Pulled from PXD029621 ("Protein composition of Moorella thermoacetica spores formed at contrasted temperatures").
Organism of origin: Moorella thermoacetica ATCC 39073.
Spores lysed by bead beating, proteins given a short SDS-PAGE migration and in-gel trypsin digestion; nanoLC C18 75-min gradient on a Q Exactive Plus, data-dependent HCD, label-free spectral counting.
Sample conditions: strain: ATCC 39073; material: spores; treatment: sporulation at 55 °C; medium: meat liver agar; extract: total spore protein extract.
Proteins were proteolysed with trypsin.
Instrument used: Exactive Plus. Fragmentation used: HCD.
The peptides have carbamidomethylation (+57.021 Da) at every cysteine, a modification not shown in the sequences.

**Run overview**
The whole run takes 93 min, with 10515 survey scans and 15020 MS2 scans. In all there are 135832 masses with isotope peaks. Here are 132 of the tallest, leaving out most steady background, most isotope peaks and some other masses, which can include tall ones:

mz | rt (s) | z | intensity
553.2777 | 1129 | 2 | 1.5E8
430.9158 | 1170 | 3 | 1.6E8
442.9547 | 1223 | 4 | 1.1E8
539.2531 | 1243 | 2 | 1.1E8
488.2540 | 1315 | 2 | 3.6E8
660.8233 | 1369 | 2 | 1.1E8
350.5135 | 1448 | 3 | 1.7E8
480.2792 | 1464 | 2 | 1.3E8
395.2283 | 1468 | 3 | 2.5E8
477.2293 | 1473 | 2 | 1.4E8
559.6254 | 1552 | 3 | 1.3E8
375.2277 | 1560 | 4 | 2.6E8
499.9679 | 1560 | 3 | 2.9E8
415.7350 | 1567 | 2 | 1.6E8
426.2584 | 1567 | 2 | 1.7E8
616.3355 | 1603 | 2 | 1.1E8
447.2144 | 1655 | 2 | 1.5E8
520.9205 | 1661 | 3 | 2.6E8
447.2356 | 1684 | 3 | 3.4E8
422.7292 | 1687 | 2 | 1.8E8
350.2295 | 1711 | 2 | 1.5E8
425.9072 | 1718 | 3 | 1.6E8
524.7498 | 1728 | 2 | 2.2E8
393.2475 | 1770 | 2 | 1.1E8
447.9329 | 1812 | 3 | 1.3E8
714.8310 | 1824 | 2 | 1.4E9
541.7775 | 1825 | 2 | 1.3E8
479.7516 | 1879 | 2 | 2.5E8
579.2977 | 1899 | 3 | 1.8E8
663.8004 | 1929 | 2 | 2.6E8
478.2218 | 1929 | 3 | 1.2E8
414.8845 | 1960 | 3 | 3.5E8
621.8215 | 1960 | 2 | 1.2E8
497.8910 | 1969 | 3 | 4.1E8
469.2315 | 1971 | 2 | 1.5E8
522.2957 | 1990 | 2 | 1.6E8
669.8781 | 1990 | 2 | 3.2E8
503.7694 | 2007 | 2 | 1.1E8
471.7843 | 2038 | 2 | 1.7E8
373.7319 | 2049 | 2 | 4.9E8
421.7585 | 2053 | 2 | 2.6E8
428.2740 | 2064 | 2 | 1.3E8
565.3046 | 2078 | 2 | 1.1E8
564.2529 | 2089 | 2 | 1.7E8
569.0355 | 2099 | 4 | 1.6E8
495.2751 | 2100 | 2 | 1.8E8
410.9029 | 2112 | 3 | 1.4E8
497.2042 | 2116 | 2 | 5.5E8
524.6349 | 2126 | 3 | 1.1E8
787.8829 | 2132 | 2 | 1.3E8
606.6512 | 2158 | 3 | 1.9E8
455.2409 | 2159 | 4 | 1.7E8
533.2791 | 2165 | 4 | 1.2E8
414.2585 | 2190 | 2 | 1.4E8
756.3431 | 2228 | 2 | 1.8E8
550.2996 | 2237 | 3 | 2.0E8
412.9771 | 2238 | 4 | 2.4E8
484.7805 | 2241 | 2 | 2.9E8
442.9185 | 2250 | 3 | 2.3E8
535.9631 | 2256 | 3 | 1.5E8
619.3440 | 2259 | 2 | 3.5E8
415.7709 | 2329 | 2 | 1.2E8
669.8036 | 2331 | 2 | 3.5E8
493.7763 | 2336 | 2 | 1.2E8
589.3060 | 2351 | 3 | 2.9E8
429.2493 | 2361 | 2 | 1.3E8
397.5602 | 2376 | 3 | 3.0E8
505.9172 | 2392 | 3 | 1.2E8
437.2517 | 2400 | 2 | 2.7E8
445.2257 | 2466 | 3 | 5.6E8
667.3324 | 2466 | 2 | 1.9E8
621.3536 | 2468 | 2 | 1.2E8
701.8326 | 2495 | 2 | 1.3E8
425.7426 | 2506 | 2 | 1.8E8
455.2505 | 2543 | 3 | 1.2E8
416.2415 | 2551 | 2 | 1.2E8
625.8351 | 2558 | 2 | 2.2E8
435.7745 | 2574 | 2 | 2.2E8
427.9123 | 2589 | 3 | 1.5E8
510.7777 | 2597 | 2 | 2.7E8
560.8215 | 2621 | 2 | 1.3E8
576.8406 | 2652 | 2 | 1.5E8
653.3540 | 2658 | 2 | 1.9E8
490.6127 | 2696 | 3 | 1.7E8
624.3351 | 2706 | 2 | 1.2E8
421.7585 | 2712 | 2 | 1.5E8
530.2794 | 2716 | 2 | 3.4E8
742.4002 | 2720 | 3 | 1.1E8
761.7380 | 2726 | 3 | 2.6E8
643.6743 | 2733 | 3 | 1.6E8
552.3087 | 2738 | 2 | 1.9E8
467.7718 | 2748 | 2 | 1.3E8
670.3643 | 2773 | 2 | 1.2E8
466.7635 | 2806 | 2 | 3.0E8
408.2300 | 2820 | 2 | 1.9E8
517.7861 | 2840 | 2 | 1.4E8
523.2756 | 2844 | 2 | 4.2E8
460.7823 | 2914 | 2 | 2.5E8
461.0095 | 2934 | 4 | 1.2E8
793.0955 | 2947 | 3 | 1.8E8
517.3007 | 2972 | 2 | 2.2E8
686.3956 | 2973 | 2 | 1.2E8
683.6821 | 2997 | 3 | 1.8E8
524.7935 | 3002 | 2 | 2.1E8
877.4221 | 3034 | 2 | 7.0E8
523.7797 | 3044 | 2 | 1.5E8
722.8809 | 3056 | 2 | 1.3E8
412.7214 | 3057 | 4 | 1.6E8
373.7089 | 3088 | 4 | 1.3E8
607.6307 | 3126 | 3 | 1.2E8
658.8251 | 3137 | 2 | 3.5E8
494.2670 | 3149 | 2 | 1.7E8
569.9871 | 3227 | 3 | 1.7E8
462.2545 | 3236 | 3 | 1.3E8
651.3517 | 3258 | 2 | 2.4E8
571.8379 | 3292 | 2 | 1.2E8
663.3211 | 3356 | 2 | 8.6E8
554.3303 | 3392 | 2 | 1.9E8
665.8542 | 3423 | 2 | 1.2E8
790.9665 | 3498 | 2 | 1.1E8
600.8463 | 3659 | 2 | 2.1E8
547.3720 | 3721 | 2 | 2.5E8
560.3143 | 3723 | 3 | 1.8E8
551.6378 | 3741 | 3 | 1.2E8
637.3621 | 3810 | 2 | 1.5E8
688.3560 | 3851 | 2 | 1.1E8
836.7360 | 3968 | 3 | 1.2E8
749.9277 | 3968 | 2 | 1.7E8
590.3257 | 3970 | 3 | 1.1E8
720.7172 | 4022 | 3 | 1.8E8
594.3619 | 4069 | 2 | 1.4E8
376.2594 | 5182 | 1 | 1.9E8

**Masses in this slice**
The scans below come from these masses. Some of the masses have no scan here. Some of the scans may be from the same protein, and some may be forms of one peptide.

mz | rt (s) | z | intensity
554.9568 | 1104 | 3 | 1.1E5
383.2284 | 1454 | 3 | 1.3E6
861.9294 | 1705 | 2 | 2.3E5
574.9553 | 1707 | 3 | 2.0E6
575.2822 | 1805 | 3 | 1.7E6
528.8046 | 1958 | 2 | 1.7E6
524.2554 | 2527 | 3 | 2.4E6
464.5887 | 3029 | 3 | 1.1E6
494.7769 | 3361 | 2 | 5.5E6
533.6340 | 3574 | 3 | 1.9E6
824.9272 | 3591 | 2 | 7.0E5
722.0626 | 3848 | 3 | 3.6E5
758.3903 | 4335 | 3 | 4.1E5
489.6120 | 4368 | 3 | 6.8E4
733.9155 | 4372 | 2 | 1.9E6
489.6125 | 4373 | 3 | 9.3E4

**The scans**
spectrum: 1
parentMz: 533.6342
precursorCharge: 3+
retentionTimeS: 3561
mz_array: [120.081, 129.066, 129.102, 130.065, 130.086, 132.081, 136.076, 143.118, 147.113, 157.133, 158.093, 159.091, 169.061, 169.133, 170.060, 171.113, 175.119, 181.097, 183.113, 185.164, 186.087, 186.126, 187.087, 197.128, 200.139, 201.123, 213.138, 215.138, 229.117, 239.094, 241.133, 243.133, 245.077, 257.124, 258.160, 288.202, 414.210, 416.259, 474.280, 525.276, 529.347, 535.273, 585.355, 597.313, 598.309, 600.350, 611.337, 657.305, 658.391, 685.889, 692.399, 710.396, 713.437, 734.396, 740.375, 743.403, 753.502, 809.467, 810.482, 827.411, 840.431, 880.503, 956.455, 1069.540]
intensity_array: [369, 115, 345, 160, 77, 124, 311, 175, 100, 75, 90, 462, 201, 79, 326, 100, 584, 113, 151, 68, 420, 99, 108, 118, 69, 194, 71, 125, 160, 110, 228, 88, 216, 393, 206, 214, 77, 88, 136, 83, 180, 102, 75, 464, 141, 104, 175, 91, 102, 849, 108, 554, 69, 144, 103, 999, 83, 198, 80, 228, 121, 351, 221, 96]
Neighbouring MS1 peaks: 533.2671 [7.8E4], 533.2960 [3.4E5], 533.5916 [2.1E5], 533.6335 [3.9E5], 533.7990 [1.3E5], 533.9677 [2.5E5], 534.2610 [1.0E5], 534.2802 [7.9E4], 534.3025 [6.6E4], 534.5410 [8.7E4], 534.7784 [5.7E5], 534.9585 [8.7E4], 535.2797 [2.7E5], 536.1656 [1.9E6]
Fragment assignments: [(175.12, "y1 +R"), (288.20, "y2 +I"), (529.35, "y5 +GAL"), (658.39, "y6 +E"), (585.36, "y10(2+)"), (685.89, "y12(2+) +SN"), (743.40, "y13(2+) +D"), (229.12, "b2 +ID"), (158.09, "y1-NH3"), (734.40, "y13-H2O(2+)"), (201.12, "a2")]
Interpretation: IDSNIRELEGALIR [99%]
Source protein: Chromosomal replication initiator protein DnaA (dnaA, Q2RMJ7)

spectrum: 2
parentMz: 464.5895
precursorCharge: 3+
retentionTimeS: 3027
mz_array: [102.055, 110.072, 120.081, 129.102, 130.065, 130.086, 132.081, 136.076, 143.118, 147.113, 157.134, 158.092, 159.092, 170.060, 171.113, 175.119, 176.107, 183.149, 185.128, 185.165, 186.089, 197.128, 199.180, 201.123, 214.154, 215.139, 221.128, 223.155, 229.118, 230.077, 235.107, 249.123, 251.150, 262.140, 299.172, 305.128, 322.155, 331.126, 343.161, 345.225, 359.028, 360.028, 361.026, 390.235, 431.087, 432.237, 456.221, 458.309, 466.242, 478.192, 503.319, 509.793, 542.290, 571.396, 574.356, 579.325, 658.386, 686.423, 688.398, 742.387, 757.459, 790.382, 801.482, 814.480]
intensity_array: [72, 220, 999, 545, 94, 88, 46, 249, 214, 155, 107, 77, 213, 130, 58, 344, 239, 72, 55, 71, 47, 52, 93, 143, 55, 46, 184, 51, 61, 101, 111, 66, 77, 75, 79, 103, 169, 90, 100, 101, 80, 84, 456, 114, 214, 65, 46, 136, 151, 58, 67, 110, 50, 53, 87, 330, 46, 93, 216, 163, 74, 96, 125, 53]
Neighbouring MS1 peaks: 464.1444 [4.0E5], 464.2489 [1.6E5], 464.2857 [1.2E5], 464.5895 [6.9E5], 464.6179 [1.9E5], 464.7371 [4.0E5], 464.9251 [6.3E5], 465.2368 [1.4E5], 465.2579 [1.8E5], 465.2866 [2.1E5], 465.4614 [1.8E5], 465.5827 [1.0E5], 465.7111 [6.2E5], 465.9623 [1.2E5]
Fragment assignments: [(147.11, "y1 +K"), (262.14, "y2 +D"), (390.24, "y3 +K"), (503.32, "y4 +I"), (574.36, "y5 +A"), (688.40, "y6 +N"), (801.48, "y7 +I"), (249.12, "b2 +FT"), (478.19, "b4 +ND"), (129.10, "y1-H2O"), (130.09, "y1-NH3"), (221.13, "a2"), (299.17, "int. INA"), (331.13, "int. TND"), (343.16, "int. NDL"), (120.08, "imm F")]
Interpretation: FTNDLINAIKDK [99%]
Source protein: Chromosomal replication initiator protein DnaA (dnaA, Q2RMJ7)

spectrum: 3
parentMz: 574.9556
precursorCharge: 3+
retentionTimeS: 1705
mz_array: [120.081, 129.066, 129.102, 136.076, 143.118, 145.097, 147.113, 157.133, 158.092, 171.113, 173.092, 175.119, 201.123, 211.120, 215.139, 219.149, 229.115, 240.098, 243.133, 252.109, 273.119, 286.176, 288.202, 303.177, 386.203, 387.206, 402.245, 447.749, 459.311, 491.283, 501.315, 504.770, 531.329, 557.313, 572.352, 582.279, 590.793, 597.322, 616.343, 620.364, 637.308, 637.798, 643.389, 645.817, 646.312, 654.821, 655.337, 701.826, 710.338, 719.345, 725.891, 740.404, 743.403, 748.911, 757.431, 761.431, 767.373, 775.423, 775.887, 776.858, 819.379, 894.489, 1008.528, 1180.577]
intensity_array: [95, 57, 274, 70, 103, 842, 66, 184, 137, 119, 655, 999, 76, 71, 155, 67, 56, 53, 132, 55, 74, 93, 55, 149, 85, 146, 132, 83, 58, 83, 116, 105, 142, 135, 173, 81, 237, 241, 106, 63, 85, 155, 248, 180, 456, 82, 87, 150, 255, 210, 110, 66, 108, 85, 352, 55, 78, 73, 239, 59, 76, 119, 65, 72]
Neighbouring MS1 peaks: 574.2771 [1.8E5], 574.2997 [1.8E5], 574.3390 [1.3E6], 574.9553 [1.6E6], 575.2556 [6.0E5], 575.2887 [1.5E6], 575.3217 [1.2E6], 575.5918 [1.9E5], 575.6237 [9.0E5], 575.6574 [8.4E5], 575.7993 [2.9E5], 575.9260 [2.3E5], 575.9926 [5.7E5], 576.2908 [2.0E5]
Fragment assignments: [(175.12, "y1 +R"), (288.20, "y2 +L"), (402.25, "y3 +N"), (501.32, "y4 +V"), (572.35, "y5 +A"), (643.39, "y6 +A"), (757.43, "y7 +N"), (894.49, "y8 +H"), (447.75, "y8(2+)"), (1008.53, "y9 +N"), (504.77, "y9(2+)"), (1180.58, "y11 +GD"), (590.79, "y11(2+)"), (654.82, "y12(2+) +Q"), (719.35, "y13(2+) +E"), (775.89, "y14(2+) +L"), (173.09, "b2 +TA"), (286.18, "b3 +L"), (158.09, "y1-NH3"), (740.40, "y7-NH3"), (645.82, "y12-H2O(2+)"), (646.31, "y12-NH3(2+)"), (710.34, "y13-H2O(2+)"), (767.37, "y14-NH3(2+)"), (145.10, "a2"), (143.12, "int. AV-CO"), (171.11, "int. AV"), (215.14, "int. LE-CO"), (243.13, "int. LE"), (252.11, "int. NH")]
Interpretation: TALEQGDNHNAAVNLR [99%]
Source protein: Small ribosomal subunit protein bS20 (rpsT, Q2RKY2)

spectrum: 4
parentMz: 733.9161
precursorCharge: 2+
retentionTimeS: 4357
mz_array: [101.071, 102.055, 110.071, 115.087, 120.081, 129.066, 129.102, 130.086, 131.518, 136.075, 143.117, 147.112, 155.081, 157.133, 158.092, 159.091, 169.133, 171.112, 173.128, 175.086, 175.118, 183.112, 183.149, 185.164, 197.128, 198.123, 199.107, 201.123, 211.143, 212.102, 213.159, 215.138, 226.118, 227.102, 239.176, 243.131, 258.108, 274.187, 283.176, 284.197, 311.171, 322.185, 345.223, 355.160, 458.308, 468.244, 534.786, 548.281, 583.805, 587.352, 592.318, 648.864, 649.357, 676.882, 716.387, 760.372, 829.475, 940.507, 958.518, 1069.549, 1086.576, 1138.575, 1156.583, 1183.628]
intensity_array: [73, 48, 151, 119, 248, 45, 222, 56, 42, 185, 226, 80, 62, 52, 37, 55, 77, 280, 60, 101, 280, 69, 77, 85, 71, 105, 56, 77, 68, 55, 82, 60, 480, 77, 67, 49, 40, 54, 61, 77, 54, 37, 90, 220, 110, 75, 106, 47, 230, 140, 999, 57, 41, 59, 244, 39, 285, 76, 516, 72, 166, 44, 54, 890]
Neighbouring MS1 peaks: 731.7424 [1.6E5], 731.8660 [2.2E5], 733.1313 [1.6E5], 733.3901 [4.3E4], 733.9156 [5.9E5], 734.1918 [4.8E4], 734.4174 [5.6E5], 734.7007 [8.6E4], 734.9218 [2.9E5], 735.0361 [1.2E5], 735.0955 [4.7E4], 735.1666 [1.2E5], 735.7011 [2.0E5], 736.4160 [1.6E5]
Fragment assignments: [(175.12, "y1 +R"), (274.19, "y2 +V"), (345.22, "y3 +A"), (458.31, "y4 +L"), (587.35, "y5 +E"), (716.39, "y6 +E"), (829.48, "y7 +L"), (958.52, "y8 +E"), (1086.58, "y9 +Q"), (1183.63, "y10 +P"), (592.32, "y10(2+)"), (648.86, "y11(2+) +L"), (171.11, "b2 +GL"), (284.20, "b3 +L"), (158.09, "y1-NH3"), (940.51, "y8-H2O"), (1069.55, "y9-NH3"), (534.79, "y9-H2O(2+)"), (583.81, "y10-NH3(2+)"), (143.12, "a2"), (183.15, "int. LP-CO"), (198.12, "int. PQ-CO"), (211.14, "int. LP"), (215.14, "int. EL-CO"), (226.12, "int. PQ"), (243.13, "int. EL"), (258.11, "int. QE"), (355.16, "int. PQE"), (468.24, "int. LPQE"), (101.07, "imm Q"), (102.06, "imm E")]
Interpretation: GLLPQELEELAVR [99%]
Source protein: Probable dual-specificity RNA methyltransferase RlmN (rlmN, Q2RK16)

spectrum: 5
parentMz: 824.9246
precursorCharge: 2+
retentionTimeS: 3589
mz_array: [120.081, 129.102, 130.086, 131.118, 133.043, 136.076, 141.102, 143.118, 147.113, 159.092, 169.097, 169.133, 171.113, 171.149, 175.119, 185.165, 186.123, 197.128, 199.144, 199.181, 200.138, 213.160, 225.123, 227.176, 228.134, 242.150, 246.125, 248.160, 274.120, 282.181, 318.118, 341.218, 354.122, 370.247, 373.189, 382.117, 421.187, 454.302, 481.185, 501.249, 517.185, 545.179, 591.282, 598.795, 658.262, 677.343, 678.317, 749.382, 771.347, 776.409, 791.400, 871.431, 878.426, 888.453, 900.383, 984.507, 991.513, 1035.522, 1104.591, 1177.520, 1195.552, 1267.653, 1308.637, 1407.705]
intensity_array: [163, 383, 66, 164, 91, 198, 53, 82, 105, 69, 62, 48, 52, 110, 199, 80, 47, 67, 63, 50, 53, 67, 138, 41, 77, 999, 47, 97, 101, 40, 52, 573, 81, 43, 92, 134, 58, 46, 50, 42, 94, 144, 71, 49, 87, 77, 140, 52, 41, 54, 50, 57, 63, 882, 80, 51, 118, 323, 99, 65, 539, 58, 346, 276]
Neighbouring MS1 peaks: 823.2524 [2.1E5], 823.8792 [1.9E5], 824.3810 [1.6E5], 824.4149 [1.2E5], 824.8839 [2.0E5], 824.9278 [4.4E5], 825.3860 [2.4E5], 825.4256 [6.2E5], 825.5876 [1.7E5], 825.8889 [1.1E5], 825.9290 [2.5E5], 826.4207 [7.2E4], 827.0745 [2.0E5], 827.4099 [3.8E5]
Fragment assignments: [(175.12, "y1 +R"), (591.28, "y5"), (678.32, "y6 +S"), (791.40, "y7 +L"), (888.45, "y8 +P"), (1035.52, "y9 +F"), (1195.55, "y10 +C"), (1308.64, "y11 +I"), (1407.71, "y12 +V"), (242.15, "b2 +IQ"), (341.22, "b3 +V"), (454.30, "b4 +I"), (871.43, "y8-NH3"), (225.12, "b2-NH3"), (185.17, "int. VI-CO"), (200.14, "int. QV-CO"), (213.16, "int. VI"), (228.13, "int. QV"), (246.13, "int. IC-CO"), (274.12, "int. IC"), (373.19, "int. VIC"), (421.19, "int. ICF"), (501.25, "int. QVIC"), (120.08, "imm F"), (133.04, "imm C(cam)")]
Interpretation: IQVICFPLSSSNQR [99%]
Source protein: Chromosomal replication initiator protein DnaA (dnaA, Q2RMJ7)

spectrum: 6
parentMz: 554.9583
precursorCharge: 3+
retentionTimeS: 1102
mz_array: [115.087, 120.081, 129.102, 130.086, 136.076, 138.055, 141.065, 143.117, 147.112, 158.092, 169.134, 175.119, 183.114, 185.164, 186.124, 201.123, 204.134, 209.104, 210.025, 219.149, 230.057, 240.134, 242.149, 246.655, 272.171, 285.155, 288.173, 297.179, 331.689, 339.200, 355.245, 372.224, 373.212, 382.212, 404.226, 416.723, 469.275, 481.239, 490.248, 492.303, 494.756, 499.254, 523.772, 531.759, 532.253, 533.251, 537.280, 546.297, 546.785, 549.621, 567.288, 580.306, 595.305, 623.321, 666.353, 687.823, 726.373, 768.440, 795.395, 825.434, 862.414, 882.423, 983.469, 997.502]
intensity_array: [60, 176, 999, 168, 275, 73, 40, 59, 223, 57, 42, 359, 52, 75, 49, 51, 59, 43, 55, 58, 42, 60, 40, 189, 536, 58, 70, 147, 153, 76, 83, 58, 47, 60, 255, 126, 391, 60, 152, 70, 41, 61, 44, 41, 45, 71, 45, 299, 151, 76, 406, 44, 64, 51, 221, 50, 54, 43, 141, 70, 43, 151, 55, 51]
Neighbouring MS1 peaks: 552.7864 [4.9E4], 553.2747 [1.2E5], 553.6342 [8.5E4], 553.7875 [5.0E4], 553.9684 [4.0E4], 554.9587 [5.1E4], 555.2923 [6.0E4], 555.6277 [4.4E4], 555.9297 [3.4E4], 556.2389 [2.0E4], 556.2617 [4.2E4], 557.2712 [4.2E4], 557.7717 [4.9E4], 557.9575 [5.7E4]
Fragment assignments: [(175.12, "y1 +R"), (404.23, "y4 +GTA"), (567.29, "y5 +Y"), (666.35, "y6 +V"), (795.40, "y7 +E"), (882.42, "y8 +S"), (983.47, "y9 +T"), (355.25, "b3 +RVV"), (492.30, "b4 +H"), (246.66, "b4(2+)"), (297.18, "b5(2+) +T"), (997.50, "b9"), (499.25, "b9(2+)"), (158.09, "y1-NH3"), (120.08, "b2-NH3(2+)"), (288.17, "b5-H2O(2+)"), (331.69, "b6-H2O(2+)"), (382.21, "b7-H2O(2+)"), (490.25, "b9-H2O(2+)"), (136.08, "imm Y")]
Interpretation: RVVHTSTSEVYGTAR [99%]
Source protein: NAD-dependent epimerase/dehydratase (Moth_0751, Q2RKH0)

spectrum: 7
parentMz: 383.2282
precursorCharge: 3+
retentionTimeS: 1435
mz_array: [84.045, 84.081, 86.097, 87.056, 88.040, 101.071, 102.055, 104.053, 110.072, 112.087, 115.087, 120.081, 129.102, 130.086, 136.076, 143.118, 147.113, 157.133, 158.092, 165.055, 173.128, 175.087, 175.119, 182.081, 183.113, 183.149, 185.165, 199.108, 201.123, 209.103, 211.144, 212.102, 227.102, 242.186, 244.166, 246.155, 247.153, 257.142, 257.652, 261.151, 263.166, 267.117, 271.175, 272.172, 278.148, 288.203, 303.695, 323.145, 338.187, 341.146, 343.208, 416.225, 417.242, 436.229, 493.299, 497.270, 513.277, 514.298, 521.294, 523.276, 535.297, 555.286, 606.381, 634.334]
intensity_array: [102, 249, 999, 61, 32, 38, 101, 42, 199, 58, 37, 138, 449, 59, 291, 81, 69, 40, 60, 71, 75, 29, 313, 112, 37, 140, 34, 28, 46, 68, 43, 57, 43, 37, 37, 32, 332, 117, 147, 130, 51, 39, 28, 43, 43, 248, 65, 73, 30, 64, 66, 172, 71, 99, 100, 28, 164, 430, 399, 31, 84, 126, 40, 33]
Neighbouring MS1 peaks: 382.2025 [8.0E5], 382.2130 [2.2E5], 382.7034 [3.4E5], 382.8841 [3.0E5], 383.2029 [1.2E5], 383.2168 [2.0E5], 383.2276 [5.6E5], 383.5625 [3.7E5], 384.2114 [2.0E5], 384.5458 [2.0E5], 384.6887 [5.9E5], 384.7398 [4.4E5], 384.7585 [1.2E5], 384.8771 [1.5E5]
Fragment assignments: [(175.12, "y1 +R"), (288.20, "y2 +L"), (417.24, "y3 +E"), (514.30, "y4 +P"), (257.65, "y4(2+)"), (521.29, "b4"), (261.15, "b4(2+)"), (158.09, "y1-NH3"), (271.18, "y2-NH3"), (497.27, "y4-NH3"), (120.08, "b2-NH3(2+)"), (493.30, "a4"), (183.15, "int. LP-CO"), (199.11, "int. PE-CO"), (211.14, "int. LP"), (227.10, "int. PE"), (84.05, "imm E-H2O"), (86.10, "imm L/I"), (101.07, "imm Q"), (102.06, "imm E"), (110.07, "imm H"), (112.09, "imm R-NH3")]
Interpretation: VRQHLPELR [99%]
Source protein: Chromosomal replication initiator protein DnaA (dnaA, Q2RMJ7)

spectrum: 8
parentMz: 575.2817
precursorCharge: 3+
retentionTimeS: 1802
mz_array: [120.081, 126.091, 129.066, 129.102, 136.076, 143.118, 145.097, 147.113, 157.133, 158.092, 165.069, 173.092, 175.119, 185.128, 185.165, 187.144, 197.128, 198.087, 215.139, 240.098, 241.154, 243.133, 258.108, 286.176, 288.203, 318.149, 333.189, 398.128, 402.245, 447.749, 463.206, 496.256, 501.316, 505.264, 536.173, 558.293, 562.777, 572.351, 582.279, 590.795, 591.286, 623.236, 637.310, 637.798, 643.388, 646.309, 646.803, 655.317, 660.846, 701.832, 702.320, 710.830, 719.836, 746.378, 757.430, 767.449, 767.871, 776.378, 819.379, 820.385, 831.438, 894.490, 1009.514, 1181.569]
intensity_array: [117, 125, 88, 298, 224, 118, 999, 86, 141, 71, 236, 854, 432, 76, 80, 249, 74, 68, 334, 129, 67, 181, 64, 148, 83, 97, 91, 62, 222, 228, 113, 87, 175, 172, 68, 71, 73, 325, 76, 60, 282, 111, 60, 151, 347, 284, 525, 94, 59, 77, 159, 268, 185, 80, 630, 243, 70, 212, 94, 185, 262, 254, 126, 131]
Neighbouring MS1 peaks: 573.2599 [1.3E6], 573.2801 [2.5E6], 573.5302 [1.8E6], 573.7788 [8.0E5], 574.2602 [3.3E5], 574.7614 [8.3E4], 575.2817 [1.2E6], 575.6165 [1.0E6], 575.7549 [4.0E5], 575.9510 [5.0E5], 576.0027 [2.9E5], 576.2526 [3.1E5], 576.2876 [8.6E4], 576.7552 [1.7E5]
Against scan 3, the neutral mass is about 0.98 Da heavier. The peaks in common include scan 3's y2, y3, y4, y5, y6, y7, y8 and y8(2+). Shifted by that mass, divided by the ion's charge: scan 3's y9 to 1009.51, y9(2+) to 505.26, y11 to 1181.57, y11(2+) to 591.29, y12(2+) to 655.32.
Fragment assignments: [(175.12, "y1 +R"), (288.20, "y2 +L"), (402.25, "y3 +N"), (501.32, "y4 +V"), (572.35, "y5 +A"), (643.39, "y6 +A"), (757.43, "y7 +N"), (894.49, "y8 +H"), (447.75, "y8(2+)"), (1009.51, "y9 +N(deam)"), (505.26, "y9(2+)"), (562.78, "y10(2+) +D"), (1181.57, "y11 +G"), (591.29, "y11(2+)"), (655.32, "y12(2+) +Q"), (719.84, "y13(2+) +E"), (776.38, "y14(2+) +L"), (173.09, "b2 +TA"), (286.18, "b3 +L"), (158.09, "y1-NH3"), (646.31, "y12-H2O(2+)"), (646.80, "y12-NH3(2+)"), (710.83, "y13-H2O(2+)"), (767.87, "y14-NH3(2+)"), (145.10, "a2"), (157.13, "int. AL-CO"), (185.13, "int. AL"), (215.14, "int. LE-CO"), (240.10, "int. EQ-H2O"), (243.13, "int. LE"), (258.11, "int. EQ")]
Interpretation: TALEQGDN(deam)HNAAVNLR [99%]
Source protein: Small ribosomal subunit protein bS20 (rpsT, Q2RKY2)

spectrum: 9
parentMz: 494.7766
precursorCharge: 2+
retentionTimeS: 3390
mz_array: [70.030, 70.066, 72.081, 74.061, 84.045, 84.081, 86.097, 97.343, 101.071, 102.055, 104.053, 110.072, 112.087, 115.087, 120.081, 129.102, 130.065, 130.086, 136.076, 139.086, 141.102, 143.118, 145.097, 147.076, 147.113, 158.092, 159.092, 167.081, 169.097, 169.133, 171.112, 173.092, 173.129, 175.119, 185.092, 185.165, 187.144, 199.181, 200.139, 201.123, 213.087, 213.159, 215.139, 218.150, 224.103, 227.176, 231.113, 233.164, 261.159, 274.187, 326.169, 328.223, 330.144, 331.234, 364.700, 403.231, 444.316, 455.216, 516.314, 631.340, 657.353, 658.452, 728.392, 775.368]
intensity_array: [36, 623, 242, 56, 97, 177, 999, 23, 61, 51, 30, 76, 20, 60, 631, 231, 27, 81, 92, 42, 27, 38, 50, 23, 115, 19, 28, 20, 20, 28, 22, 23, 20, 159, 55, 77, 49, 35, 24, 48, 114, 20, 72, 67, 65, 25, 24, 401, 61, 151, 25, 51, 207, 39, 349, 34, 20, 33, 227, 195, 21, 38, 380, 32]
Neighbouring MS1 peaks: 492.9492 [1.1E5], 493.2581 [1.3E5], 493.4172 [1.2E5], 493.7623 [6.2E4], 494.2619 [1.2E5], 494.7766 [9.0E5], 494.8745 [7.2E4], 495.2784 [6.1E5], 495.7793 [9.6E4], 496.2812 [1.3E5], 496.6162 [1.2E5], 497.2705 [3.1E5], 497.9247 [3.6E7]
Fragment assignments: [(175.12, "y1 +R"), (274.19, "y2 +V"), (403.23, "y3 +E"), (516.31, "y4 +L"), (631.34, "y5 +D"), (728.39, "y6 +P"), (364.70, "y6(2+)"), (261.16, "b2 +LF"), (158.09, "y1-NH3"), (233.16, "a2"), (185.09, "int. PD-CO"), (213.09, "int. PD"), (326.17, "int. PDL"), (455.22, "int. PDLE"), (70.07, "imm P"), (72.08, "imm V"), (84.05, "imm E-H2O"), (86.10, "imm L/I"), (102.06, "imm E"), (112.09, "imm R-NH3"), (120.08, "imm F")]
Interpretation: LFPDLEVR [99%]
Source protein: NADH-quinone oxidoreductase subunit C (nuoC, Q2RJU5)

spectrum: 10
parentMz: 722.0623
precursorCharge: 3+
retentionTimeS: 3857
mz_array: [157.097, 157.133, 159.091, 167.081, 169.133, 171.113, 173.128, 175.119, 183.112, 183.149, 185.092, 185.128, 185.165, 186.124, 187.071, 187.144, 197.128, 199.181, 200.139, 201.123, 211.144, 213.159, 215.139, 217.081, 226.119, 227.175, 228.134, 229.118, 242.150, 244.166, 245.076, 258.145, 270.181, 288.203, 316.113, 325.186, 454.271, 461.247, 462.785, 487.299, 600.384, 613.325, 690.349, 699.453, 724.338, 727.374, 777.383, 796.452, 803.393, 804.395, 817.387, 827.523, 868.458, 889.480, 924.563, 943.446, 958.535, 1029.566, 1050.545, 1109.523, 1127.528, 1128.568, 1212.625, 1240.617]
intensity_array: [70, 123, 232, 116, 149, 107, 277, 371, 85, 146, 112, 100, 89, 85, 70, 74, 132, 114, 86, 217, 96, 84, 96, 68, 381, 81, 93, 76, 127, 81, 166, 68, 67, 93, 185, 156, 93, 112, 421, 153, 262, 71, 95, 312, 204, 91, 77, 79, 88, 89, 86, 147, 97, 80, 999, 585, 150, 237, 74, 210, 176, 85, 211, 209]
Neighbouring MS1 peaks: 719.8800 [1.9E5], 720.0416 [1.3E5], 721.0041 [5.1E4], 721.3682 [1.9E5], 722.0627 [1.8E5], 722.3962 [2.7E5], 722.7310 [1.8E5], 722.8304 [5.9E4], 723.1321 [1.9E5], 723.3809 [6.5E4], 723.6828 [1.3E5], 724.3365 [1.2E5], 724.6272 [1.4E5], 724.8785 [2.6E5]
Fragment assignments: [(175.12, "y1 +R"), (288.20, "y2 +I"), (487.30, "y4 +AQ"), (600.38, "y5 +I"), (699.45, "y6 +V"), (924.56, "y8 +PQ"), (462.79, "y8(2+)"), (613.33, "b5"), (727.37, "b6 +N"), (943.45, "b8 +TD"), (1127.53, "b10 +PS"), (1240.62, "b11 +L"), (454.27, "y8-NH3(2+)"), (1109.52, "b10-H2O"), (1212.63, "a11"), (157.10, "int. PS-CO"), (157.13, "int. IA-CO"), (167.08, "int. PS-H2O"), (173.13, "int. SL-CO"), (183.11, "int. SL-H2O"), (183.15, "int. LP-CO"), (185.09, "int. PS"), (185.13, "int. IA"), (185.17, "int. VI-CO"), (200.14, "int. LN-CO"), (201.12, "int. SL"), (211.14, "int. LP"), (213.16, "int. VI"), (217.08, "int. TD"), (226.12, "int. PQ"), (228.13, "int. LN"), (229.12, "int. DL"), (242.15, "int. QI"), (325.19, "int. PQV")]
Interpretation: IRDDLNTDPSLPQVIAQIR [99%]
Source protein: Chromosomal replication initiator protein DnaA (dnaA, Q2RMJ7)

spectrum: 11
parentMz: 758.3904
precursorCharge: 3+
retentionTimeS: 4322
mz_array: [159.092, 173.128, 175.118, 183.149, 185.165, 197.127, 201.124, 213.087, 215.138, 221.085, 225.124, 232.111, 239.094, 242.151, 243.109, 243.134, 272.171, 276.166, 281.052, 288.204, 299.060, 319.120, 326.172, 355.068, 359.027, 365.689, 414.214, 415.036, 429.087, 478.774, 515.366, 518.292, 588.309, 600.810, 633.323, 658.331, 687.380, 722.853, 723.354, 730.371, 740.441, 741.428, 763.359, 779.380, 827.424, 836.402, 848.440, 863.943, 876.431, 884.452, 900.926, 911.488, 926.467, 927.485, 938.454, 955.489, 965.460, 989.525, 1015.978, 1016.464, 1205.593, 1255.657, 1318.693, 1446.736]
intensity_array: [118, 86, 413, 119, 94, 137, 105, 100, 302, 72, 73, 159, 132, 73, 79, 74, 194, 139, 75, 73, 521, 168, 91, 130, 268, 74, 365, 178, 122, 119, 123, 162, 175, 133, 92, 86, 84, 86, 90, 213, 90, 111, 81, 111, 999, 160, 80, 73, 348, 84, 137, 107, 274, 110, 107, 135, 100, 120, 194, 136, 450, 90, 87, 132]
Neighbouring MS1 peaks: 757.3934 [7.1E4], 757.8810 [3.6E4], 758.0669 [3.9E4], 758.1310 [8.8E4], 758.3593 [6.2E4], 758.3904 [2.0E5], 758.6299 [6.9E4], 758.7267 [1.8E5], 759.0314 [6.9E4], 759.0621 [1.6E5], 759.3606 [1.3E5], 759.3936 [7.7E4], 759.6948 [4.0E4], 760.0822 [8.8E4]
Fragment assignments: [(175.12, "y1 +R"), (276.17, "y2 +T"), (518.29, "y4 +LE"), (633.32, "y5 +D"), (730.37, "y6 +P"), (365.69, "y6(2+)"), (827.42, "y7 +P"), (414.21, "y7(2+)"), (955.49, "y8 +Q"), (876.43, "b7"), (989.53, "b8 +I"), (1205.59, "b10 +TD"), (1446.74, "b12 +IQ"), (938.45, "y8-NH3"), (926.47, "b16-NH3(2+)"), (848.44, "a7"), (197.13, "int. IT-H2O"), (213.09, "int. PD"), (215.14, "int. IT"), (225.12, "int. LE-H2O"), (242.15, "int. IQ"), (243.13, "int. LE"), (326.17, "int. PDL"), (159.09, "imm W")]
Interpretation: SRFEWGLITDIQPPDLETR [99%]
Source protein: Chromosomal replication initiator protein DnaA (dnaA, Q2RMJ7)

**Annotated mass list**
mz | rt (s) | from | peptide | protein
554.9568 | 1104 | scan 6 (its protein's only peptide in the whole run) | RVVHTSTSEVYGTAR | NAD-dependent epimerase/dehydratase (Q2RKH0) (rests on one peptide)
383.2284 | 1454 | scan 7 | VRQHLPELR | dnaA
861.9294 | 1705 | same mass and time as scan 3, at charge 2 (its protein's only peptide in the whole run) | TALEQGDNHNAAVNLR | rpsT (rests on one peptide)
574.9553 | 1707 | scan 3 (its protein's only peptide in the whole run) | TALEQGDNHNAAVNLR | rpsT (rests on one peptide)
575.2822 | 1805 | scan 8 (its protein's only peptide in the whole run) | TALEQGDN(deam)HNAAVNLR | rpsT (rests on one peptide)
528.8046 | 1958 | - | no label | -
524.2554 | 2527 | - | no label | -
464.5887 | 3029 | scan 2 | FTNDLINAIKDK | dnaA
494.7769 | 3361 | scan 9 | LFPDLEVR | nuoC
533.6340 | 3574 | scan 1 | IDSNIRELEGALIR | dnaA
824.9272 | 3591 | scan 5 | IQVICFPLSSSNQR | dnaA
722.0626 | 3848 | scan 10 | IRDDLNTDPSLPQVIAQIR | dnaA
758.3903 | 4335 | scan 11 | SRFEWGLITDIQPPDLETR | dnaA
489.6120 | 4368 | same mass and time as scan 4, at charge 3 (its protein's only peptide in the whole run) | GLLPQELEELAVR | rlmN (rests on one peptide)
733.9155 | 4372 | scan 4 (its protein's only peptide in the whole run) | GLLPQELEELAVR | rlmN (rests on one peptide)
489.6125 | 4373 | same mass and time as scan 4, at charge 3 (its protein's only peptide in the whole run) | GLLPQELEELAVR | rlmN (rests on one peptide)

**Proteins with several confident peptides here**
- Scans 1, 2, 5, 7, 10 and 11: 6 peptides of Chromosomal replication initiator protein DnaA (dnaA, Q2RMJ7). These scans cover residues 79-92, 162-170, 179-190, 257-275, 302-315 and 418-436 of its 442 residues.